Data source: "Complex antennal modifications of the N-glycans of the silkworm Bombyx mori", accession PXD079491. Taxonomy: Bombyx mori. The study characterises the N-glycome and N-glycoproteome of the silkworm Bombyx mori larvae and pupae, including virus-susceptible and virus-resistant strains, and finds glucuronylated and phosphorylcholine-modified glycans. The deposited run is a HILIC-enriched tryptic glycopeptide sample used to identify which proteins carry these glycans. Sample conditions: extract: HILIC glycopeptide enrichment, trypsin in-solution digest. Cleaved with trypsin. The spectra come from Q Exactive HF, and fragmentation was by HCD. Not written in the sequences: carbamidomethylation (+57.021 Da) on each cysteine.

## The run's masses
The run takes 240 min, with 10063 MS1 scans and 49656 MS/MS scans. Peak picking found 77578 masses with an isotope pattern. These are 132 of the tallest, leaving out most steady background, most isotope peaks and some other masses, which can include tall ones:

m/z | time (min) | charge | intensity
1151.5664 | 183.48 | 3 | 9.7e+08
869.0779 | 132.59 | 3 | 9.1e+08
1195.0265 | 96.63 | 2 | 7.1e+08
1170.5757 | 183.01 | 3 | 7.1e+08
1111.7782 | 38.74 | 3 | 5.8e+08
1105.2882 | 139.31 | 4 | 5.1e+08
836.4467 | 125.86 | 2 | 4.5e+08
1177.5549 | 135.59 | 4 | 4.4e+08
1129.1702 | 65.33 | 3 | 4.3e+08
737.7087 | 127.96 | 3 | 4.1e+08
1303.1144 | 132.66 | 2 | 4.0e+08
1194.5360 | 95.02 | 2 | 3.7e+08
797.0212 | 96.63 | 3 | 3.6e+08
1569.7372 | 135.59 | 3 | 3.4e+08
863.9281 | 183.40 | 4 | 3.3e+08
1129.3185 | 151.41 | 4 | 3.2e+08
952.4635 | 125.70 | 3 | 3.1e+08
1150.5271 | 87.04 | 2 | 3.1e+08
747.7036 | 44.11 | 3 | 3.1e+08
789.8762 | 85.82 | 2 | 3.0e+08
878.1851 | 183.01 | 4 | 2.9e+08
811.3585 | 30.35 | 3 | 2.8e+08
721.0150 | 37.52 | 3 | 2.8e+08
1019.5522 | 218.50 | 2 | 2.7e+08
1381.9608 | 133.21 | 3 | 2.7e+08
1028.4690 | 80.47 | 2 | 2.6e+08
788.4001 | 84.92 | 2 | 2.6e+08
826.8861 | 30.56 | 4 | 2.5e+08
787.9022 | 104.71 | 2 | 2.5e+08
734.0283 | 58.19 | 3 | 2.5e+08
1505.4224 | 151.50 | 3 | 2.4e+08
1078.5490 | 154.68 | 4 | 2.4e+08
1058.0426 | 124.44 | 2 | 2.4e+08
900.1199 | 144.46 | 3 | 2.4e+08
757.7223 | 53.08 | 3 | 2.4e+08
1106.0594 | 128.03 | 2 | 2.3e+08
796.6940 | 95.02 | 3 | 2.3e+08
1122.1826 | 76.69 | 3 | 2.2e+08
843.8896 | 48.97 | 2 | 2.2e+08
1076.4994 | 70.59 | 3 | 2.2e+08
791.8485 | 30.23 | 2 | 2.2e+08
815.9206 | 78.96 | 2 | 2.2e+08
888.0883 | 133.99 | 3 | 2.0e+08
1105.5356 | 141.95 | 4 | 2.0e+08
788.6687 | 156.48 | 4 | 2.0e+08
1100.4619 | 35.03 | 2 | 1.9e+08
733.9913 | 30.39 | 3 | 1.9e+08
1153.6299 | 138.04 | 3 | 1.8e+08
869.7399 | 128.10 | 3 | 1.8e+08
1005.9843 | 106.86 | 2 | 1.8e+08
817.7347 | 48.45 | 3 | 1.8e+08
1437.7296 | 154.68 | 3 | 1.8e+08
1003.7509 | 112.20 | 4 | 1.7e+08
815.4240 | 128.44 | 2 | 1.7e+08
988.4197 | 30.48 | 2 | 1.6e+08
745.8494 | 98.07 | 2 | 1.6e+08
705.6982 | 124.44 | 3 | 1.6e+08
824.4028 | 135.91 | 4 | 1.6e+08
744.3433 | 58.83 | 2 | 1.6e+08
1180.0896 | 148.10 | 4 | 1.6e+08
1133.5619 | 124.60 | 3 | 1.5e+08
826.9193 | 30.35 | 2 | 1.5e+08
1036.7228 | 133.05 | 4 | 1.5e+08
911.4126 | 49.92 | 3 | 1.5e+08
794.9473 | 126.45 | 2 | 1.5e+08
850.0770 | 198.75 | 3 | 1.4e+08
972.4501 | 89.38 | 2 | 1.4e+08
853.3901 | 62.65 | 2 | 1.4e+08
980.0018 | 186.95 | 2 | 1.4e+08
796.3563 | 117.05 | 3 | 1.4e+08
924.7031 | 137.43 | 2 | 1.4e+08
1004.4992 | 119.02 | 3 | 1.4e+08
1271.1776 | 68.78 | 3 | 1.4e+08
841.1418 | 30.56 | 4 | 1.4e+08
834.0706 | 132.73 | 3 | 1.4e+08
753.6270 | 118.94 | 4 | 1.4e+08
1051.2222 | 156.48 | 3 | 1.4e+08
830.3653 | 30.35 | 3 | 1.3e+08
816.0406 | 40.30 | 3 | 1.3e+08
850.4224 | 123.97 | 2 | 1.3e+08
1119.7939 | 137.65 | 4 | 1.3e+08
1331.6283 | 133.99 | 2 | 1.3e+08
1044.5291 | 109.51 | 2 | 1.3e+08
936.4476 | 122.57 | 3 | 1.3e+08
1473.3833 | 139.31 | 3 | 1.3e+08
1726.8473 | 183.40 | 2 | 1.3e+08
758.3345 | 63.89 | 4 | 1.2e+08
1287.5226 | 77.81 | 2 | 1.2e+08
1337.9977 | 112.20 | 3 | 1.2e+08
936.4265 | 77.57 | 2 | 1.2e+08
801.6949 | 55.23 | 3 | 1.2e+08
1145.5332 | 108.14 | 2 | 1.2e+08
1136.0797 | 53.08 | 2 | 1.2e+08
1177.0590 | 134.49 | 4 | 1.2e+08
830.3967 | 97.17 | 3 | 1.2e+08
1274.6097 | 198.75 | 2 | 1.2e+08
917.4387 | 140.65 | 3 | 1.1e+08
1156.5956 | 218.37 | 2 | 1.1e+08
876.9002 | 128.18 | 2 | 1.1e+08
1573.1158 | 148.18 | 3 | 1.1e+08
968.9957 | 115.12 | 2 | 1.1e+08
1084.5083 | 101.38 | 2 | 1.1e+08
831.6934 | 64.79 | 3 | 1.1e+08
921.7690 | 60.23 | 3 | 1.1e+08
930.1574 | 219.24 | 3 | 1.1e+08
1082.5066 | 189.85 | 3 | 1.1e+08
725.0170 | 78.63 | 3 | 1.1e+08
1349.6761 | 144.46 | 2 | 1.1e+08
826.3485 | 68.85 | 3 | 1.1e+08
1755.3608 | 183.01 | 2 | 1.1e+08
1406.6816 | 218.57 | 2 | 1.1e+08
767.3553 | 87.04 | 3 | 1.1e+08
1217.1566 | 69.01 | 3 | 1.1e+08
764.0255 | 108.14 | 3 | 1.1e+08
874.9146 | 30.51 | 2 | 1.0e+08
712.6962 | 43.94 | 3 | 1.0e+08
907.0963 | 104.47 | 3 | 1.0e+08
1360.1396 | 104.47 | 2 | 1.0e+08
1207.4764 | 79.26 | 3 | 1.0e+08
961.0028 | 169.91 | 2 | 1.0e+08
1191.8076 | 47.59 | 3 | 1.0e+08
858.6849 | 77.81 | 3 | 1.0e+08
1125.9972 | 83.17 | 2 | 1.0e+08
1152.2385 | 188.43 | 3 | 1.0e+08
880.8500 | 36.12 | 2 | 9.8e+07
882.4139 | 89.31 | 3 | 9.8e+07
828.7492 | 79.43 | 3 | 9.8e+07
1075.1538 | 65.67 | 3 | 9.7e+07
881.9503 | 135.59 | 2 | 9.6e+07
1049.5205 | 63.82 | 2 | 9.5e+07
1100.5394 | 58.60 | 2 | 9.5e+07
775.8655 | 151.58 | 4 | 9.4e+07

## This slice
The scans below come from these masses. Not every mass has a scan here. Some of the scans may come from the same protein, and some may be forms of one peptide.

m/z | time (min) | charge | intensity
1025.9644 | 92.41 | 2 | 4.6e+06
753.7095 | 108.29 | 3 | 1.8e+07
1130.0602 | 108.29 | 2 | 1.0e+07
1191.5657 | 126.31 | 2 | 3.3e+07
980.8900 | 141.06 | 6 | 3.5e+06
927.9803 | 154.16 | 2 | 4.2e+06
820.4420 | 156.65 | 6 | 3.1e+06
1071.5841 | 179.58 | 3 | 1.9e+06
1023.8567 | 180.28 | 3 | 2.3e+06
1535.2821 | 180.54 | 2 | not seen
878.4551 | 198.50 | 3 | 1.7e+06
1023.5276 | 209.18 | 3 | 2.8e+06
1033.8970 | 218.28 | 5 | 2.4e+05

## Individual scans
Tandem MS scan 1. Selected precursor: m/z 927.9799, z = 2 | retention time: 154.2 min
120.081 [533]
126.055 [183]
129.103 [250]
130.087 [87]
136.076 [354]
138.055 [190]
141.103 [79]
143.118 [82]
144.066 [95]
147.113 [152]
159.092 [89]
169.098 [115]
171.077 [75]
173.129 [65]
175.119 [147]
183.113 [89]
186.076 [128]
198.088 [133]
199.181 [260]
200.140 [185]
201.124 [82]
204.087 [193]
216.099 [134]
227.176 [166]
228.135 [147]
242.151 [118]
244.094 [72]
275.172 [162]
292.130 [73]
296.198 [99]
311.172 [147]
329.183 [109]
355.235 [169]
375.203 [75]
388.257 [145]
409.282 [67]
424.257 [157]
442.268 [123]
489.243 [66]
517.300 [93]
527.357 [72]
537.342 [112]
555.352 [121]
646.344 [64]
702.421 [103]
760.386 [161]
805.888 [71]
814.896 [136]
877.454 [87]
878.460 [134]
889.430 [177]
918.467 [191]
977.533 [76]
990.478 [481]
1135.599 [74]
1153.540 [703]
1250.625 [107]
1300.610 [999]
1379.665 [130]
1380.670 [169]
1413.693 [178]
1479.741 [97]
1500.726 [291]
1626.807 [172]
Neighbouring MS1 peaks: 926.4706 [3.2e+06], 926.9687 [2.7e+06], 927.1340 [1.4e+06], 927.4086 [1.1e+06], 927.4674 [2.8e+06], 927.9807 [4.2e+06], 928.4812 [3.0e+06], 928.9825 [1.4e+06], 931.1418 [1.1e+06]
Candidates, best first:
#1 LLQSLFYTENEELGAK - 0.99
From: Antichymotrypsin-1 (Q03383)
Matched peaks: y1 147.113, y3 275.172, y4 388.257, y5 517.300, y6 646.344, y7 760.386, y8 889.430, y9 990.478, y10 1153.540, y11 1300.610, y12 1413.693, y13 1500.726, y14++ 814.896, b2 227.176, b3 355.235, b4 442.268, b5 555.352, b6 702.421, y1-H2O 129.103, y1-NH3 130.087, y2-H2O 200.140, y2-NH3 201.124, y14-H2O++ 805.888, b4-H2O 424.257, b5-H2O 537.342, a2 199.181, a5 527.357, int QS-H2O 198.088, int QS 216.099, int LQ 242.151, int EN 244.094, int LQS-H2O 311.172, int LQS 329.183, imm. F 120.081, imm. Y 136.076

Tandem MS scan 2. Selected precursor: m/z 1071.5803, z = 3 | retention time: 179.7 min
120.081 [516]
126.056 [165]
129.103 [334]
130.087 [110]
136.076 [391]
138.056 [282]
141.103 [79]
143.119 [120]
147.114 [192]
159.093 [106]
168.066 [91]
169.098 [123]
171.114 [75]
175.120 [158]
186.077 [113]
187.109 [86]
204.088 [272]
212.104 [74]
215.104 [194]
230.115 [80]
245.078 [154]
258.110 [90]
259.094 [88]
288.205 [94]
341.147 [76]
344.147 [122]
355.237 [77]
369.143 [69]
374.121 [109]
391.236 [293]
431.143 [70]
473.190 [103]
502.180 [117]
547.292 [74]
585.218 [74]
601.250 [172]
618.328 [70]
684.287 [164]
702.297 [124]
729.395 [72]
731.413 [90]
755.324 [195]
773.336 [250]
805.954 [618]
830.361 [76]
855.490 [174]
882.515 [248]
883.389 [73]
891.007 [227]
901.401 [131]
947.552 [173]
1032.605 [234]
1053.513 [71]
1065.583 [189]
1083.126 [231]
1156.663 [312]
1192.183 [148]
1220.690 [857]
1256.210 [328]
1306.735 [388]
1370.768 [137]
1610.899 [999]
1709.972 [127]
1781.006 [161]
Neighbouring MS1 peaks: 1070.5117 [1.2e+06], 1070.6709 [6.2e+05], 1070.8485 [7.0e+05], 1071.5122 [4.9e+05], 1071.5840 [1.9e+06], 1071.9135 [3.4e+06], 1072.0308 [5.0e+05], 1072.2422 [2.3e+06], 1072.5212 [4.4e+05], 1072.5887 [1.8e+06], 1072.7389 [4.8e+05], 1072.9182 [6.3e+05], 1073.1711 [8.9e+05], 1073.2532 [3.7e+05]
Candidates, best first:
#1 VDEEGATAGAFTGLIAVPTSSLSRPPPSLPFK - 0.99
From: a variant or close relative of Antichymotrypsin-1 (Q03383)
Matched peaks: y1 147.114, y3 391.236, y8 882.515, y15 1610.899, y15++ 805.954, y16 1709.972, y16++ 855.490, y17 1781.006, y17++ 891.007, y18++ 947.552, y20++ 1032.605, y21++ 1083.126, y22++ 1156.663, y23++ 1192.183, y24++ 1220.690, y25++ 1256.210, y26++ 1306.735, y28++ 1370.768, b2 215.104, b3 344.147, b4 473.190, b6 601.250, b7 702.297, b8 773.336, b9 830.361, b10 901.401, y1-H2O 129.103, y1-NH3 130.087, b7-H2O 684.287, b8-H2O 755.324, b10-H2O 883.389, a2 187.109, int GL-CO 143.119, int GL 171.114, int GAT-H2O 212.104, int GAT 230.115, int DE 245.078, int EGA 258.110, int EE 259.094, int GLIA 355.237, int DEE 374.121, int DEEG 431.143, imm. F 120.081

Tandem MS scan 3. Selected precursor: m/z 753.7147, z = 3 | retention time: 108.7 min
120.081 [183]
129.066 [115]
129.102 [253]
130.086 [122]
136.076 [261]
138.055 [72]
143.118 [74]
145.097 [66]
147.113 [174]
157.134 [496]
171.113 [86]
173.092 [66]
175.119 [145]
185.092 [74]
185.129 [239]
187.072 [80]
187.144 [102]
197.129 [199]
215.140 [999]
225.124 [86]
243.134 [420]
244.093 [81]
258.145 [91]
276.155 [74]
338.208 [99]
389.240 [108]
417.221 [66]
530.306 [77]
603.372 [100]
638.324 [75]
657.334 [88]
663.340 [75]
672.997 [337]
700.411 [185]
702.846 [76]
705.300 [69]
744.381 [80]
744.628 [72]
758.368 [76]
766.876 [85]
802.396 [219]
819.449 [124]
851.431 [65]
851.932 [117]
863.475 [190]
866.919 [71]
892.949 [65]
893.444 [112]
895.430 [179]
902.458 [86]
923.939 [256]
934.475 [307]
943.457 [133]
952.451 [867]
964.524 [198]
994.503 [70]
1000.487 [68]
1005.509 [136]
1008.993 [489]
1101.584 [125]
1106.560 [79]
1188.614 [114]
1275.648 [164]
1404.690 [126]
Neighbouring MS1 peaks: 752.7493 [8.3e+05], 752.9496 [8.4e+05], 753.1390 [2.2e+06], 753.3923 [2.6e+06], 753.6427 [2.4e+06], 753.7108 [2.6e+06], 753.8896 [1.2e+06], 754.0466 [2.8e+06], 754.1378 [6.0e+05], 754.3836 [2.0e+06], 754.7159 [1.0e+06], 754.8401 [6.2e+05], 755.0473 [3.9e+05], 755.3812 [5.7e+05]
Candidates, best first:
#1 EILGGGEAQESSHTYGLLNQR - 0.99
From: Antichymotrypsin-1 (Q03383)
Matched peaks: y1 175.119, y3 417.221, y4 530.306, y6 700.411, y7 863.475, y8 964.524, y9 1101.584, y10 1188.614, y11 1275.648, y11++ 638.324, y12 1404.690, y12++ 702.846, y13++ 766.876, y14++ 802.396, y15++ 866.919, y16++ 895.430, y17++ 923.939, y18++ 952.451, y19++ 1008.993, y19+++ 672.997, b2 243.134, y13-NH3++ 758.368, y19-NH3++ 1000.487, b2-H2O 225.124, b3-H2O 338.208, a2 215.140, int LG-CO 143.118, int LG 171.113, int GE 187.072, int GGE 244.093, imm. Y 136.076
Likely co-fragmented peptide: AIITINEHLHQTNSETTTADSETILEK/4 at m/z 753.14, with y1 147.113, b2 185.129, y2 276.155, y3 389.240, y5 603.372, y7 819.449, y8 934.475, y9 1005.509, y10 1106.560

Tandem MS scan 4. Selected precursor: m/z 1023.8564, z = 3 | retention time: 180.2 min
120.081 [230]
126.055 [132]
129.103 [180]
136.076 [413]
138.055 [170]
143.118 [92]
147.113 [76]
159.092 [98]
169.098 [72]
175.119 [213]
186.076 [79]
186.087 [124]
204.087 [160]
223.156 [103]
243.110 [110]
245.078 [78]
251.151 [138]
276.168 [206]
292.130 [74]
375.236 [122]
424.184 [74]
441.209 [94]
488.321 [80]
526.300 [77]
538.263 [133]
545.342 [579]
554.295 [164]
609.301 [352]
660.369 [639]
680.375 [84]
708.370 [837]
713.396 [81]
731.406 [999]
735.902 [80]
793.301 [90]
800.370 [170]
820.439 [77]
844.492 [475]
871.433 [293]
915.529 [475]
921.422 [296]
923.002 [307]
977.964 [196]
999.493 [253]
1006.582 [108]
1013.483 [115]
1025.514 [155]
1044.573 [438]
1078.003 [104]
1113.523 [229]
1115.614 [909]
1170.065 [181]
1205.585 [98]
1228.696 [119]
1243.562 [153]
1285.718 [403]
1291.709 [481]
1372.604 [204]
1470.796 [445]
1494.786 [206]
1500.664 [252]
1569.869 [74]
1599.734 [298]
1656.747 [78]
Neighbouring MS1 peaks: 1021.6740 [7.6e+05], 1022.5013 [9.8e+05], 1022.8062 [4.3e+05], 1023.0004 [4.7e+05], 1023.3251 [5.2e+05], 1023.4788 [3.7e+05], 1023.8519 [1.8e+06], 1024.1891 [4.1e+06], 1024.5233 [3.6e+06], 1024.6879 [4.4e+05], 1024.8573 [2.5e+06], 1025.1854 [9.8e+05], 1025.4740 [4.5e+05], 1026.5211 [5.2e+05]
Candidates, best first:
#1 HIDTAAVYQDEEQVGQGIAEAIAN(deam)GLVTR - 0.99
From: Aldo-keto reductase AKR2E4 (akr2e, H9JTG9)
Matched peaks: y1 175.119, y2 276.168, y3 375.236, y4 488.321, y5 545.342, y6 660.369, y7 731.406, y8 844.492, y9 915.529, y10 1044.573, y11 1115.614, y12 1228.696, y13 1285.718, y15 1470.796, y15++ 735.902, y16 1569.869, b2 251.151, b5 538.263, b6 609.301, b7 708.370, b8 871.433, b9 999.493, b11 1243.562, b12 1372.604, b13 1500.664, b14 1599.734, b14++ 800.370, b15 1656.747, b17++ 921.422, b18++ 977.964, b19++ 1013.483, b20++ 1078.003, b21++ 1113.523, b22++ 1170.065, b23++ 1205.585, y7-H2O 713.396, a2 223.156, a7 680.375, int GQ 186.087, int GQG 243.110, int DE 245.078, int YQ 292.130, imm. Y 136.076

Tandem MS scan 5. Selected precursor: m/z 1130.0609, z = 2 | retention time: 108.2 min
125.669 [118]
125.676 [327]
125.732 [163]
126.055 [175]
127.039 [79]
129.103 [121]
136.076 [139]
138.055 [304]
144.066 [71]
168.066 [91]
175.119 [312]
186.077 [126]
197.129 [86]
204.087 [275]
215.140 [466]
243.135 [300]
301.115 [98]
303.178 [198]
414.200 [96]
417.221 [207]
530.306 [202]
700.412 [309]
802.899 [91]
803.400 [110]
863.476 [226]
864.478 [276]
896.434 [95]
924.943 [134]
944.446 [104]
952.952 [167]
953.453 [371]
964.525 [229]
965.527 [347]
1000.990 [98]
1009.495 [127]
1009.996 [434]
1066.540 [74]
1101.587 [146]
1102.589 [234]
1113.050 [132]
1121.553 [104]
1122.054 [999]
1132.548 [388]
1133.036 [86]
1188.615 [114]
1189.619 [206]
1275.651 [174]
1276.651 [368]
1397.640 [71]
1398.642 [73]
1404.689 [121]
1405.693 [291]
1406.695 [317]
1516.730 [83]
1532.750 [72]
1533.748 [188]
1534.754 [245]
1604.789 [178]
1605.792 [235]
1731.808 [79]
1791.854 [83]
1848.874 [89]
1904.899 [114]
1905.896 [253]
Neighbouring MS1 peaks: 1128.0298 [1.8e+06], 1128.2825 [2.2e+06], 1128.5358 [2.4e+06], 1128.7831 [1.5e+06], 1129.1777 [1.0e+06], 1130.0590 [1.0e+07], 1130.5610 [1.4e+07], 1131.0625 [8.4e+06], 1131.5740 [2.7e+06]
The same neutral mass as scan 3, at another charge and at about the same time. The peaks in common include scan 3's y4, y6, y7, y8, y9, y10, y11 and y12.
Candidates, best first:
#1 EILGGGEAQESSHTYGLLNQR - 0.99
From: Antichymotrypsin-1 (Q03383)
Matched peaks: y1 175.119, y2 303.178, y3 417.221, y4 530.306, y6 700.412, y7 863.476, y8 964.525, y9 1101.587, y10 1188.615, y11 1275.651, y12 1404.689, y13 1532.750, b2 243.135, a2 215.140, p-NH3++ 1121.553, int GGGE 301.115, imm. Y 136.076

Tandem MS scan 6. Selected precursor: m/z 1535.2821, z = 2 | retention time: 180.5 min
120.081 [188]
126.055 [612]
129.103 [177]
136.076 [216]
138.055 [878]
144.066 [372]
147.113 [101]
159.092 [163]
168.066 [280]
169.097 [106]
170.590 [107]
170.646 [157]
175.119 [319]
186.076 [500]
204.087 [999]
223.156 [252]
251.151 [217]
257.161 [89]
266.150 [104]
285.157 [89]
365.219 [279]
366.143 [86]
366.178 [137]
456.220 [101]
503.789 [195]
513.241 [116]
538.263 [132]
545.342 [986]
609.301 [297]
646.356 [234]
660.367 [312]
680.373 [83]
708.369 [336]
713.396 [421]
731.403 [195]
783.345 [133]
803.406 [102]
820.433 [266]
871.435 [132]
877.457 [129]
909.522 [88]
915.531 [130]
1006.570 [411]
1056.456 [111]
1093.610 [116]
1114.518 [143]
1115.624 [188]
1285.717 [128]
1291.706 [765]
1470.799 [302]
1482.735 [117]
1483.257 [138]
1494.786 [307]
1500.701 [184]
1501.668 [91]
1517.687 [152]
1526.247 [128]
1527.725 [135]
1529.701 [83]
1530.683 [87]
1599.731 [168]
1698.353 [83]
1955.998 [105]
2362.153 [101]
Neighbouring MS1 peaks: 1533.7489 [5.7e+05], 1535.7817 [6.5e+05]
The same neutral mass as scan 4, at another charge and at about the same time. The peaks in common include scan 4's b14, y1, y5, y6, y7, y9, y13 and y15.
Candidates, best first:
#1 HIDTAAVYQDEEQVGQGIAEAIAN(deam)GLVTR - 0.99
From: Aldo-keto reductase AKR2E4 (akr2e, H9JTG9)
Matched peaks: y1 175.119, y5 545.342, y6 660.367, y7 731.403, y9 915.531, y13 1285.717, y15 1470.799, y19 1955.998, y22 2362.153, b2 251.151, b3 366.178, b5 538.263, b6 609.301, b7 708.369, b8 871.435, b10 1114.518, b14 1599.731, y7-H2O 713.396, a2 223.156, a7 680.373, p-H2O++ 1526.247, int QVG 285.157, imm. Y 136.076

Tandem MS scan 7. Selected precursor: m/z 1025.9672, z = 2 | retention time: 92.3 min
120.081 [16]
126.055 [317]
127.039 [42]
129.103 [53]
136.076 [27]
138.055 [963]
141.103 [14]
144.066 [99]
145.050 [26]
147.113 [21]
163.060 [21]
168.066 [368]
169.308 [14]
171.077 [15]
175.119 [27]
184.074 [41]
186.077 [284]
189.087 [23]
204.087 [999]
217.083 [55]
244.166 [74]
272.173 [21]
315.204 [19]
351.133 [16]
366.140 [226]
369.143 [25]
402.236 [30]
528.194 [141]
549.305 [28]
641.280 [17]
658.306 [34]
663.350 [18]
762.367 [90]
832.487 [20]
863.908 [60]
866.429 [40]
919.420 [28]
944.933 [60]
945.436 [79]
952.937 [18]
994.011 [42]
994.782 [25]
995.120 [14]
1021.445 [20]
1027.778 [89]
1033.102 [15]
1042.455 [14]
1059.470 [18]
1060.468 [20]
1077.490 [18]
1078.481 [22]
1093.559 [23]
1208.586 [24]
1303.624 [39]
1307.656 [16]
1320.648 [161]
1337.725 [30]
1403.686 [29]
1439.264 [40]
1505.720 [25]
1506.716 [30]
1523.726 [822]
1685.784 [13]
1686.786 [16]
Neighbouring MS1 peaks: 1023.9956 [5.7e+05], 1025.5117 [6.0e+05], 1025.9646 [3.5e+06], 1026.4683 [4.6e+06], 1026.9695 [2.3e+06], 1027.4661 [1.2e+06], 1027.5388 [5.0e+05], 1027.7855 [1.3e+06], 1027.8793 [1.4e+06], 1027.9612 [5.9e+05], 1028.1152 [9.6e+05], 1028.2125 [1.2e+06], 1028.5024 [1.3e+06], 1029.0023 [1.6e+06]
Candidates, best first:
#1 SEVDNINFSAPK carrying about 730 Da of N-glycan of unsettled composition - 0.90
From: Antichymotrypsin-1 (Q03383)
Matched peaks: y1 147.113, y2 244.166, y3 315.204, y4 402.236, y5 549.305, y6 663.350, b2 217.083, b6 658.306, b8 919.420, b10 1077.490, y1-H2O 129.103, b6-NH3 641.280, b10-H2O 1059.470, b10-NH3 1060.468, a2 189.087, ox HexNAc fragment 138.055, ox HexNAc fragment 144.066, ox HexNAc-2H2O 168.066, ox HexNAc-H2O 186.077, ox HexNAc 204.087, ox HexHexNAc 366.140, ox Hex2HexNAc 528.194, Y1++ 762.367, Y2++ 863.908, Y3++ 944.933, Y0 1320.648, Y1 1523.726, imm. F 120.081, Y3++ M+1 945.436

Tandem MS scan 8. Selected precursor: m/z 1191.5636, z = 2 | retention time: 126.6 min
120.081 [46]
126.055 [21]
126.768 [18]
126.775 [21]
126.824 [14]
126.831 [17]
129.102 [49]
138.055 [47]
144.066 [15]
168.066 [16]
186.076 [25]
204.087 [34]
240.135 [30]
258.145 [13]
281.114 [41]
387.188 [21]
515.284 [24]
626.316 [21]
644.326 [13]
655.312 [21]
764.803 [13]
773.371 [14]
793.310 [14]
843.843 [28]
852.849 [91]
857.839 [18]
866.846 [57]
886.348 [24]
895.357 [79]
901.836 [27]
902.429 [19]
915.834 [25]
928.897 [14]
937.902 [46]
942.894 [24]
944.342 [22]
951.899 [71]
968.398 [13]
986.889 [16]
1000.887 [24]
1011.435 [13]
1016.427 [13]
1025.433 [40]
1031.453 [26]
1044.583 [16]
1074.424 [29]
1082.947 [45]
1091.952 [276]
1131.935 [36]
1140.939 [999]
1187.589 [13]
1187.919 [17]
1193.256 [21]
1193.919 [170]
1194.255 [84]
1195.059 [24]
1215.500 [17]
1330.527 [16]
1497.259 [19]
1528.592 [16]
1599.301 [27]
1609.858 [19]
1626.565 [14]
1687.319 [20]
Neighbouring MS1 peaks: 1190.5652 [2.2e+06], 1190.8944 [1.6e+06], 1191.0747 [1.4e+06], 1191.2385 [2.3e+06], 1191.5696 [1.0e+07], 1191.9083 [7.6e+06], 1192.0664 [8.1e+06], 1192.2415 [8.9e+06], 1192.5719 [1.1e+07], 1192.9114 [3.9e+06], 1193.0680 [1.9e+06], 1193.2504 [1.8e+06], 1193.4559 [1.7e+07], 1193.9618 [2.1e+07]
Candidates, best first: unknown

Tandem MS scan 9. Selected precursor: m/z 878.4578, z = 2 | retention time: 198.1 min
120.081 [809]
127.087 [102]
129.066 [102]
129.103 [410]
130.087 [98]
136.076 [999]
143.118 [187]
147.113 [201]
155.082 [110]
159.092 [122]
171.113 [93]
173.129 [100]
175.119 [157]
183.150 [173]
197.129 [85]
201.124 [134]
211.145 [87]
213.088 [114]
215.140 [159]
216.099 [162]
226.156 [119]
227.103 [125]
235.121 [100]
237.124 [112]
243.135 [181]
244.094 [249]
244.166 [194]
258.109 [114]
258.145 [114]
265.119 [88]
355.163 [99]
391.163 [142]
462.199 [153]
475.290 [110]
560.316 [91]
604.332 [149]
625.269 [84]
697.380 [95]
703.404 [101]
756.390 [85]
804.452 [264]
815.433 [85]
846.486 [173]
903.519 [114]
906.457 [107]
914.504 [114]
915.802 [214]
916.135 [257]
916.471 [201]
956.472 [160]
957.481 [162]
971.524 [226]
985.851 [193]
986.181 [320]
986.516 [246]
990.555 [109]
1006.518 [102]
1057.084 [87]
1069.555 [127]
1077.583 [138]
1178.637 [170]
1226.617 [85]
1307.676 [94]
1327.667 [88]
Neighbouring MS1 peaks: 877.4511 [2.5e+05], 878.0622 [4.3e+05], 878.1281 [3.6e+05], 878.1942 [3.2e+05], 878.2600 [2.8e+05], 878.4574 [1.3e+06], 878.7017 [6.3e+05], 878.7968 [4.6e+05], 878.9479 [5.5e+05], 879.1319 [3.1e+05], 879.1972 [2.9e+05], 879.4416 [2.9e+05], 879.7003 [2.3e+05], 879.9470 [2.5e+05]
Candidates, best first: unidentified

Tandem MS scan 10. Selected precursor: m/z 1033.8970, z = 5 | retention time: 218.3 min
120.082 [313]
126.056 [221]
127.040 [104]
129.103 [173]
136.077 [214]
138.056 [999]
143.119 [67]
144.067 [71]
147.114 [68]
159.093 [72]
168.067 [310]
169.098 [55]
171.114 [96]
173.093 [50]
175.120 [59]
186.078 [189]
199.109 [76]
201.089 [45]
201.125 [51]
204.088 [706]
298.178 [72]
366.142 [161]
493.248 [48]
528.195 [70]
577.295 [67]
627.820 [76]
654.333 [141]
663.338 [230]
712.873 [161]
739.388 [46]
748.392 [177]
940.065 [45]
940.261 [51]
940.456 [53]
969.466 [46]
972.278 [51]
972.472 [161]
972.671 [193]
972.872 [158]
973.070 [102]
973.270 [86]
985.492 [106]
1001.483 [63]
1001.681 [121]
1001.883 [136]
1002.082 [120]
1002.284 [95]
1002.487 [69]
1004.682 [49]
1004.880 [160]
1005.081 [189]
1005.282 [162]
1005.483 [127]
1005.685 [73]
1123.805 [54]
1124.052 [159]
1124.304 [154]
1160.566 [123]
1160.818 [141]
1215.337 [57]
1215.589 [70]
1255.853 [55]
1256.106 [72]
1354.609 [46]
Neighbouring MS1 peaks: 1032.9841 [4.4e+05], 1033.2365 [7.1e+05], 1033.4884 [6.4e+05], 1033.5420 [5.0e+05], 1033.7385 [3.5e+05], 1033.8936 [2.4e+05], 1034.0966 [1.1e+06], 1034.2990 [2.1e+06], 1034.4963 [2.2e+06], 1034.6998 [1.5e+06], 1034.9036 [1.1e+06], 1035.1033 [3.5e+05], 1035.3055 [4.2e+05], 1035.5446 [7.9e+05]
Candidates, best first:
#1 TPVSEDKIDPATAVAMFNVIFFQGHWHVPFNASETEEK, glycosylated (about 876 Da of glycan, composition uncertain) - 0.90
From: Antichymotrypsin-1 (Q03383)
Matched peaks: y1 147.114, b2 199.109, b3 298.178, b9 985.492, b9++ 493.248, b11++ 577.295, b12++ 627.820, b13++ 663.338, b14++ 712.873, b15++ 748.392, y1-H2O 129.103, b13-H2O++ 654.333, b15-H2O++ 739.388, a2 171.114, ox HexNAc fragment 138.056, ox HexNAc fragment 144.067, ox HexNAc-2H2O 168.067, ox HexNAc-H2O 186.078, ox HexNAc 204.088, ox HexHexNAc 366.142, ox Hex2HexNAc 528.195, Y3^5 972.278, Y4^5 1004.682, Y1++++ 1123.805, int PA 169.098, int AT 173.093, imm. F 120.082, imm. W 159.093, Y3^5 M+1 972.472, Y3^5 M+2 972.671, Y3^5 M+3 972.872, Y4^5 M+1 1004.880, Y4^5 M+2 1005.081, Y4^5 M+3 1005.282, Y1++++ M+1 1124.052, Y1++++ M+2 1124.304

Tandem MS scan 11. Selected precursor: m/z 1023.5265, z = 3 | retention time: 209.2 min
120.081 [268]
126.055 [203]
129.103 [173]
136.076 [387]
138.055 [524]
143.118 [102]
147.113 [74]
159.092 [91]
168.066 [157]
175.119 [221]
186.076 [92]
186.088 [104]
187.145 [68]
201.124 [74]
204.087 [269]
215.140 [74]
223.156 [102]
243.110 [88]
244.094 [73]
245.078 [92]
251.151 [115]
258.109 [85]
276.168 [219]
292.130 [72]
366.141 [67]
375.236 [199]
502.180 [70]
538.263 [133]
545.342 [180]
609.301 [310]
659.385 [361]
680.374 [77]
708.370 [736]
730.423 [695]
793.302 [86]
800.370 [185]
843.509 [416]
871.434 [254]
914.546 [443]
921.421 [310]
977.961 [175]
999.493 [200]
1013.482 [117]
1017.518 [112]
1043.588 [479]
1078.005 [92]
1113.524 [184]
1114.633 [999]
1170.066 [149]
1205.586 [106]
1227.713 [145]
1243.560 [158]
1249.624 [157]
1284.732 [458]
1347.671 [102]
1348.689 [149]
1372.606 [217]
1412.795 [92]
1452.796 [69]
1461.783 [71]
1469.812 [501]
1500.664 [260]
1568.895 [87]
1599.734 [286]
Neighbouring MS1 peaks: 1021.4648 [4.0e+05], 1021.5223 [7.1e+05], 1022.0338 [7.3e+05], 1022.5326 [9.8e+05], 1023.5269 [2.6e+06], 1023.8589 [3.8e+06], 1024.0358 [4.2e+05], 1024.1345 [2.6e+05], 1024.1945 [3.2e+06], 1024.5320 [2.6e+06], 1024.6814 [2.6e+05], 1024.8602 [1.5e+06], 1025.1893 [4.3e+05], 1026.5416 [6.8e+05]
Against scan 4, this peptide measures about 0.99 Da lighter. Recurring here: that scan's b20++, b21++, b22++, b23++, y1, y2, y3 and y5. Shifted by that mass: scan 4's y6 to 659.385, y7 to 730.423, y8 to 843.509, y9 to 914.546, y10 to 1043.588.
Candidates, best first:
#1 HIDTAAVYQDEEQVGQGIAEAIANGLVTR - 0.99
From: Aldo-keto reductase AKR2E4 (akr2e, H9JTG9)
Matched peaks: y1 175.119, y2 276.168, y3 375.236, y5 545.342, y6 659.385, y7 730.423, y8 843.509, y9 914.546, y10 1043.588, y11 1114.633, y12 1227.713, y13 1284.732, y14 1412.795, y15 1469.812, y16 1568.895, b2 251.151, b5 538.263, b6 609.301, b7 708.370, b8 871.434, b9 999.493, b11 1243.560, b12 1372.606, b13 1500.664, b14 1599.734, b14++ 800.370, b17++ 921.421, b18++ 977.961, b19++ 1013.482, b20++ 1078.005, b21++ 1113.524, b22++ 1170.066, b23++ 1205.586, y15-NH3 1452.796, a2 223.156, a7 680.374, p-H2O+++ 1017.518, int GQ 186.088, int VT 201.124, int GQG 243.110, int QD 244.094, int DE 245.078, int EQ 258.109, int YQ 292.130, int QDEE 502.180, imm. Y 136.076

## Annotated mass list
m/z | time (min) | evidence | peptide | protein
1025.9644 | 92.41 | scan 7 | SEVDNINFSAPK carrying about 730 Da of N-glycan of unsettled composition | Antichymotrypsin-1 (Q03383)
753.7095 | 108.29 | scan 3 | EILGGGEAQESSHTYGLLNQR | Antichymotrypsin-1 (Q03383)
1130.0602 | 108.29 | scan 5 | EILGGGEAQESSHTYGLLNQR | Antichymotrypsin-1 (Q03383)
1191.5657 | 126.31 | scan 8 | unassigned | -
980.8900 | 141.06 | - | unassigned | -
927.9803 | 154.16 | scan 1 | LLQSLFYTENEELGAK | Antichymotrypsin-1 (Q03383)
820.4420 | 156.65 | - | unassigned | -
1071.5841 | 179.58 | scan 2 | VDEEGATAGAFTGLIAVPTSSLSRPPPSLPFK | a variant or close relative of Antichymotrypsin-1 (Q03383)
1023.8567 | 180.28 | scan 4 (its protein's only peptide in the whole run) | HIDTAAVYQDEEQVGQGIAEAIAN(deam)GLVTR | akr2e (rests on one peptide)
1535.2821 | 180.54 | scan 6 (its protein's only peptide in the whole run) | HIDTAAVYQDEEQVGQGIAEAIAN(deam)GLVTR | akr2e (rests on one peptide)
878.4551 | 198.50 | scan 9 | unassigned | -
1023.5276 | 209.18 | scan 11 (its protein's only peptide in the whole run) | HIDTAAVYQDEEQVGQGIAEAIANGLVTR | akr2e (rests on one peptide)
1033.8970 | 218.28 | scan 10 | TPVSEDKIDPATAVAMFNVIFFQGHWHVPFNASETEEK with an N-glycan of about 876 Da, composition not settled | Antichymotrypsin-1 (Q03383)

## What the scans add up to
- Scans 1, 2, 3, 5, 7 and 10: 5 peptides of Antichymotrypsin-1 (Q03383) or of its close relatives.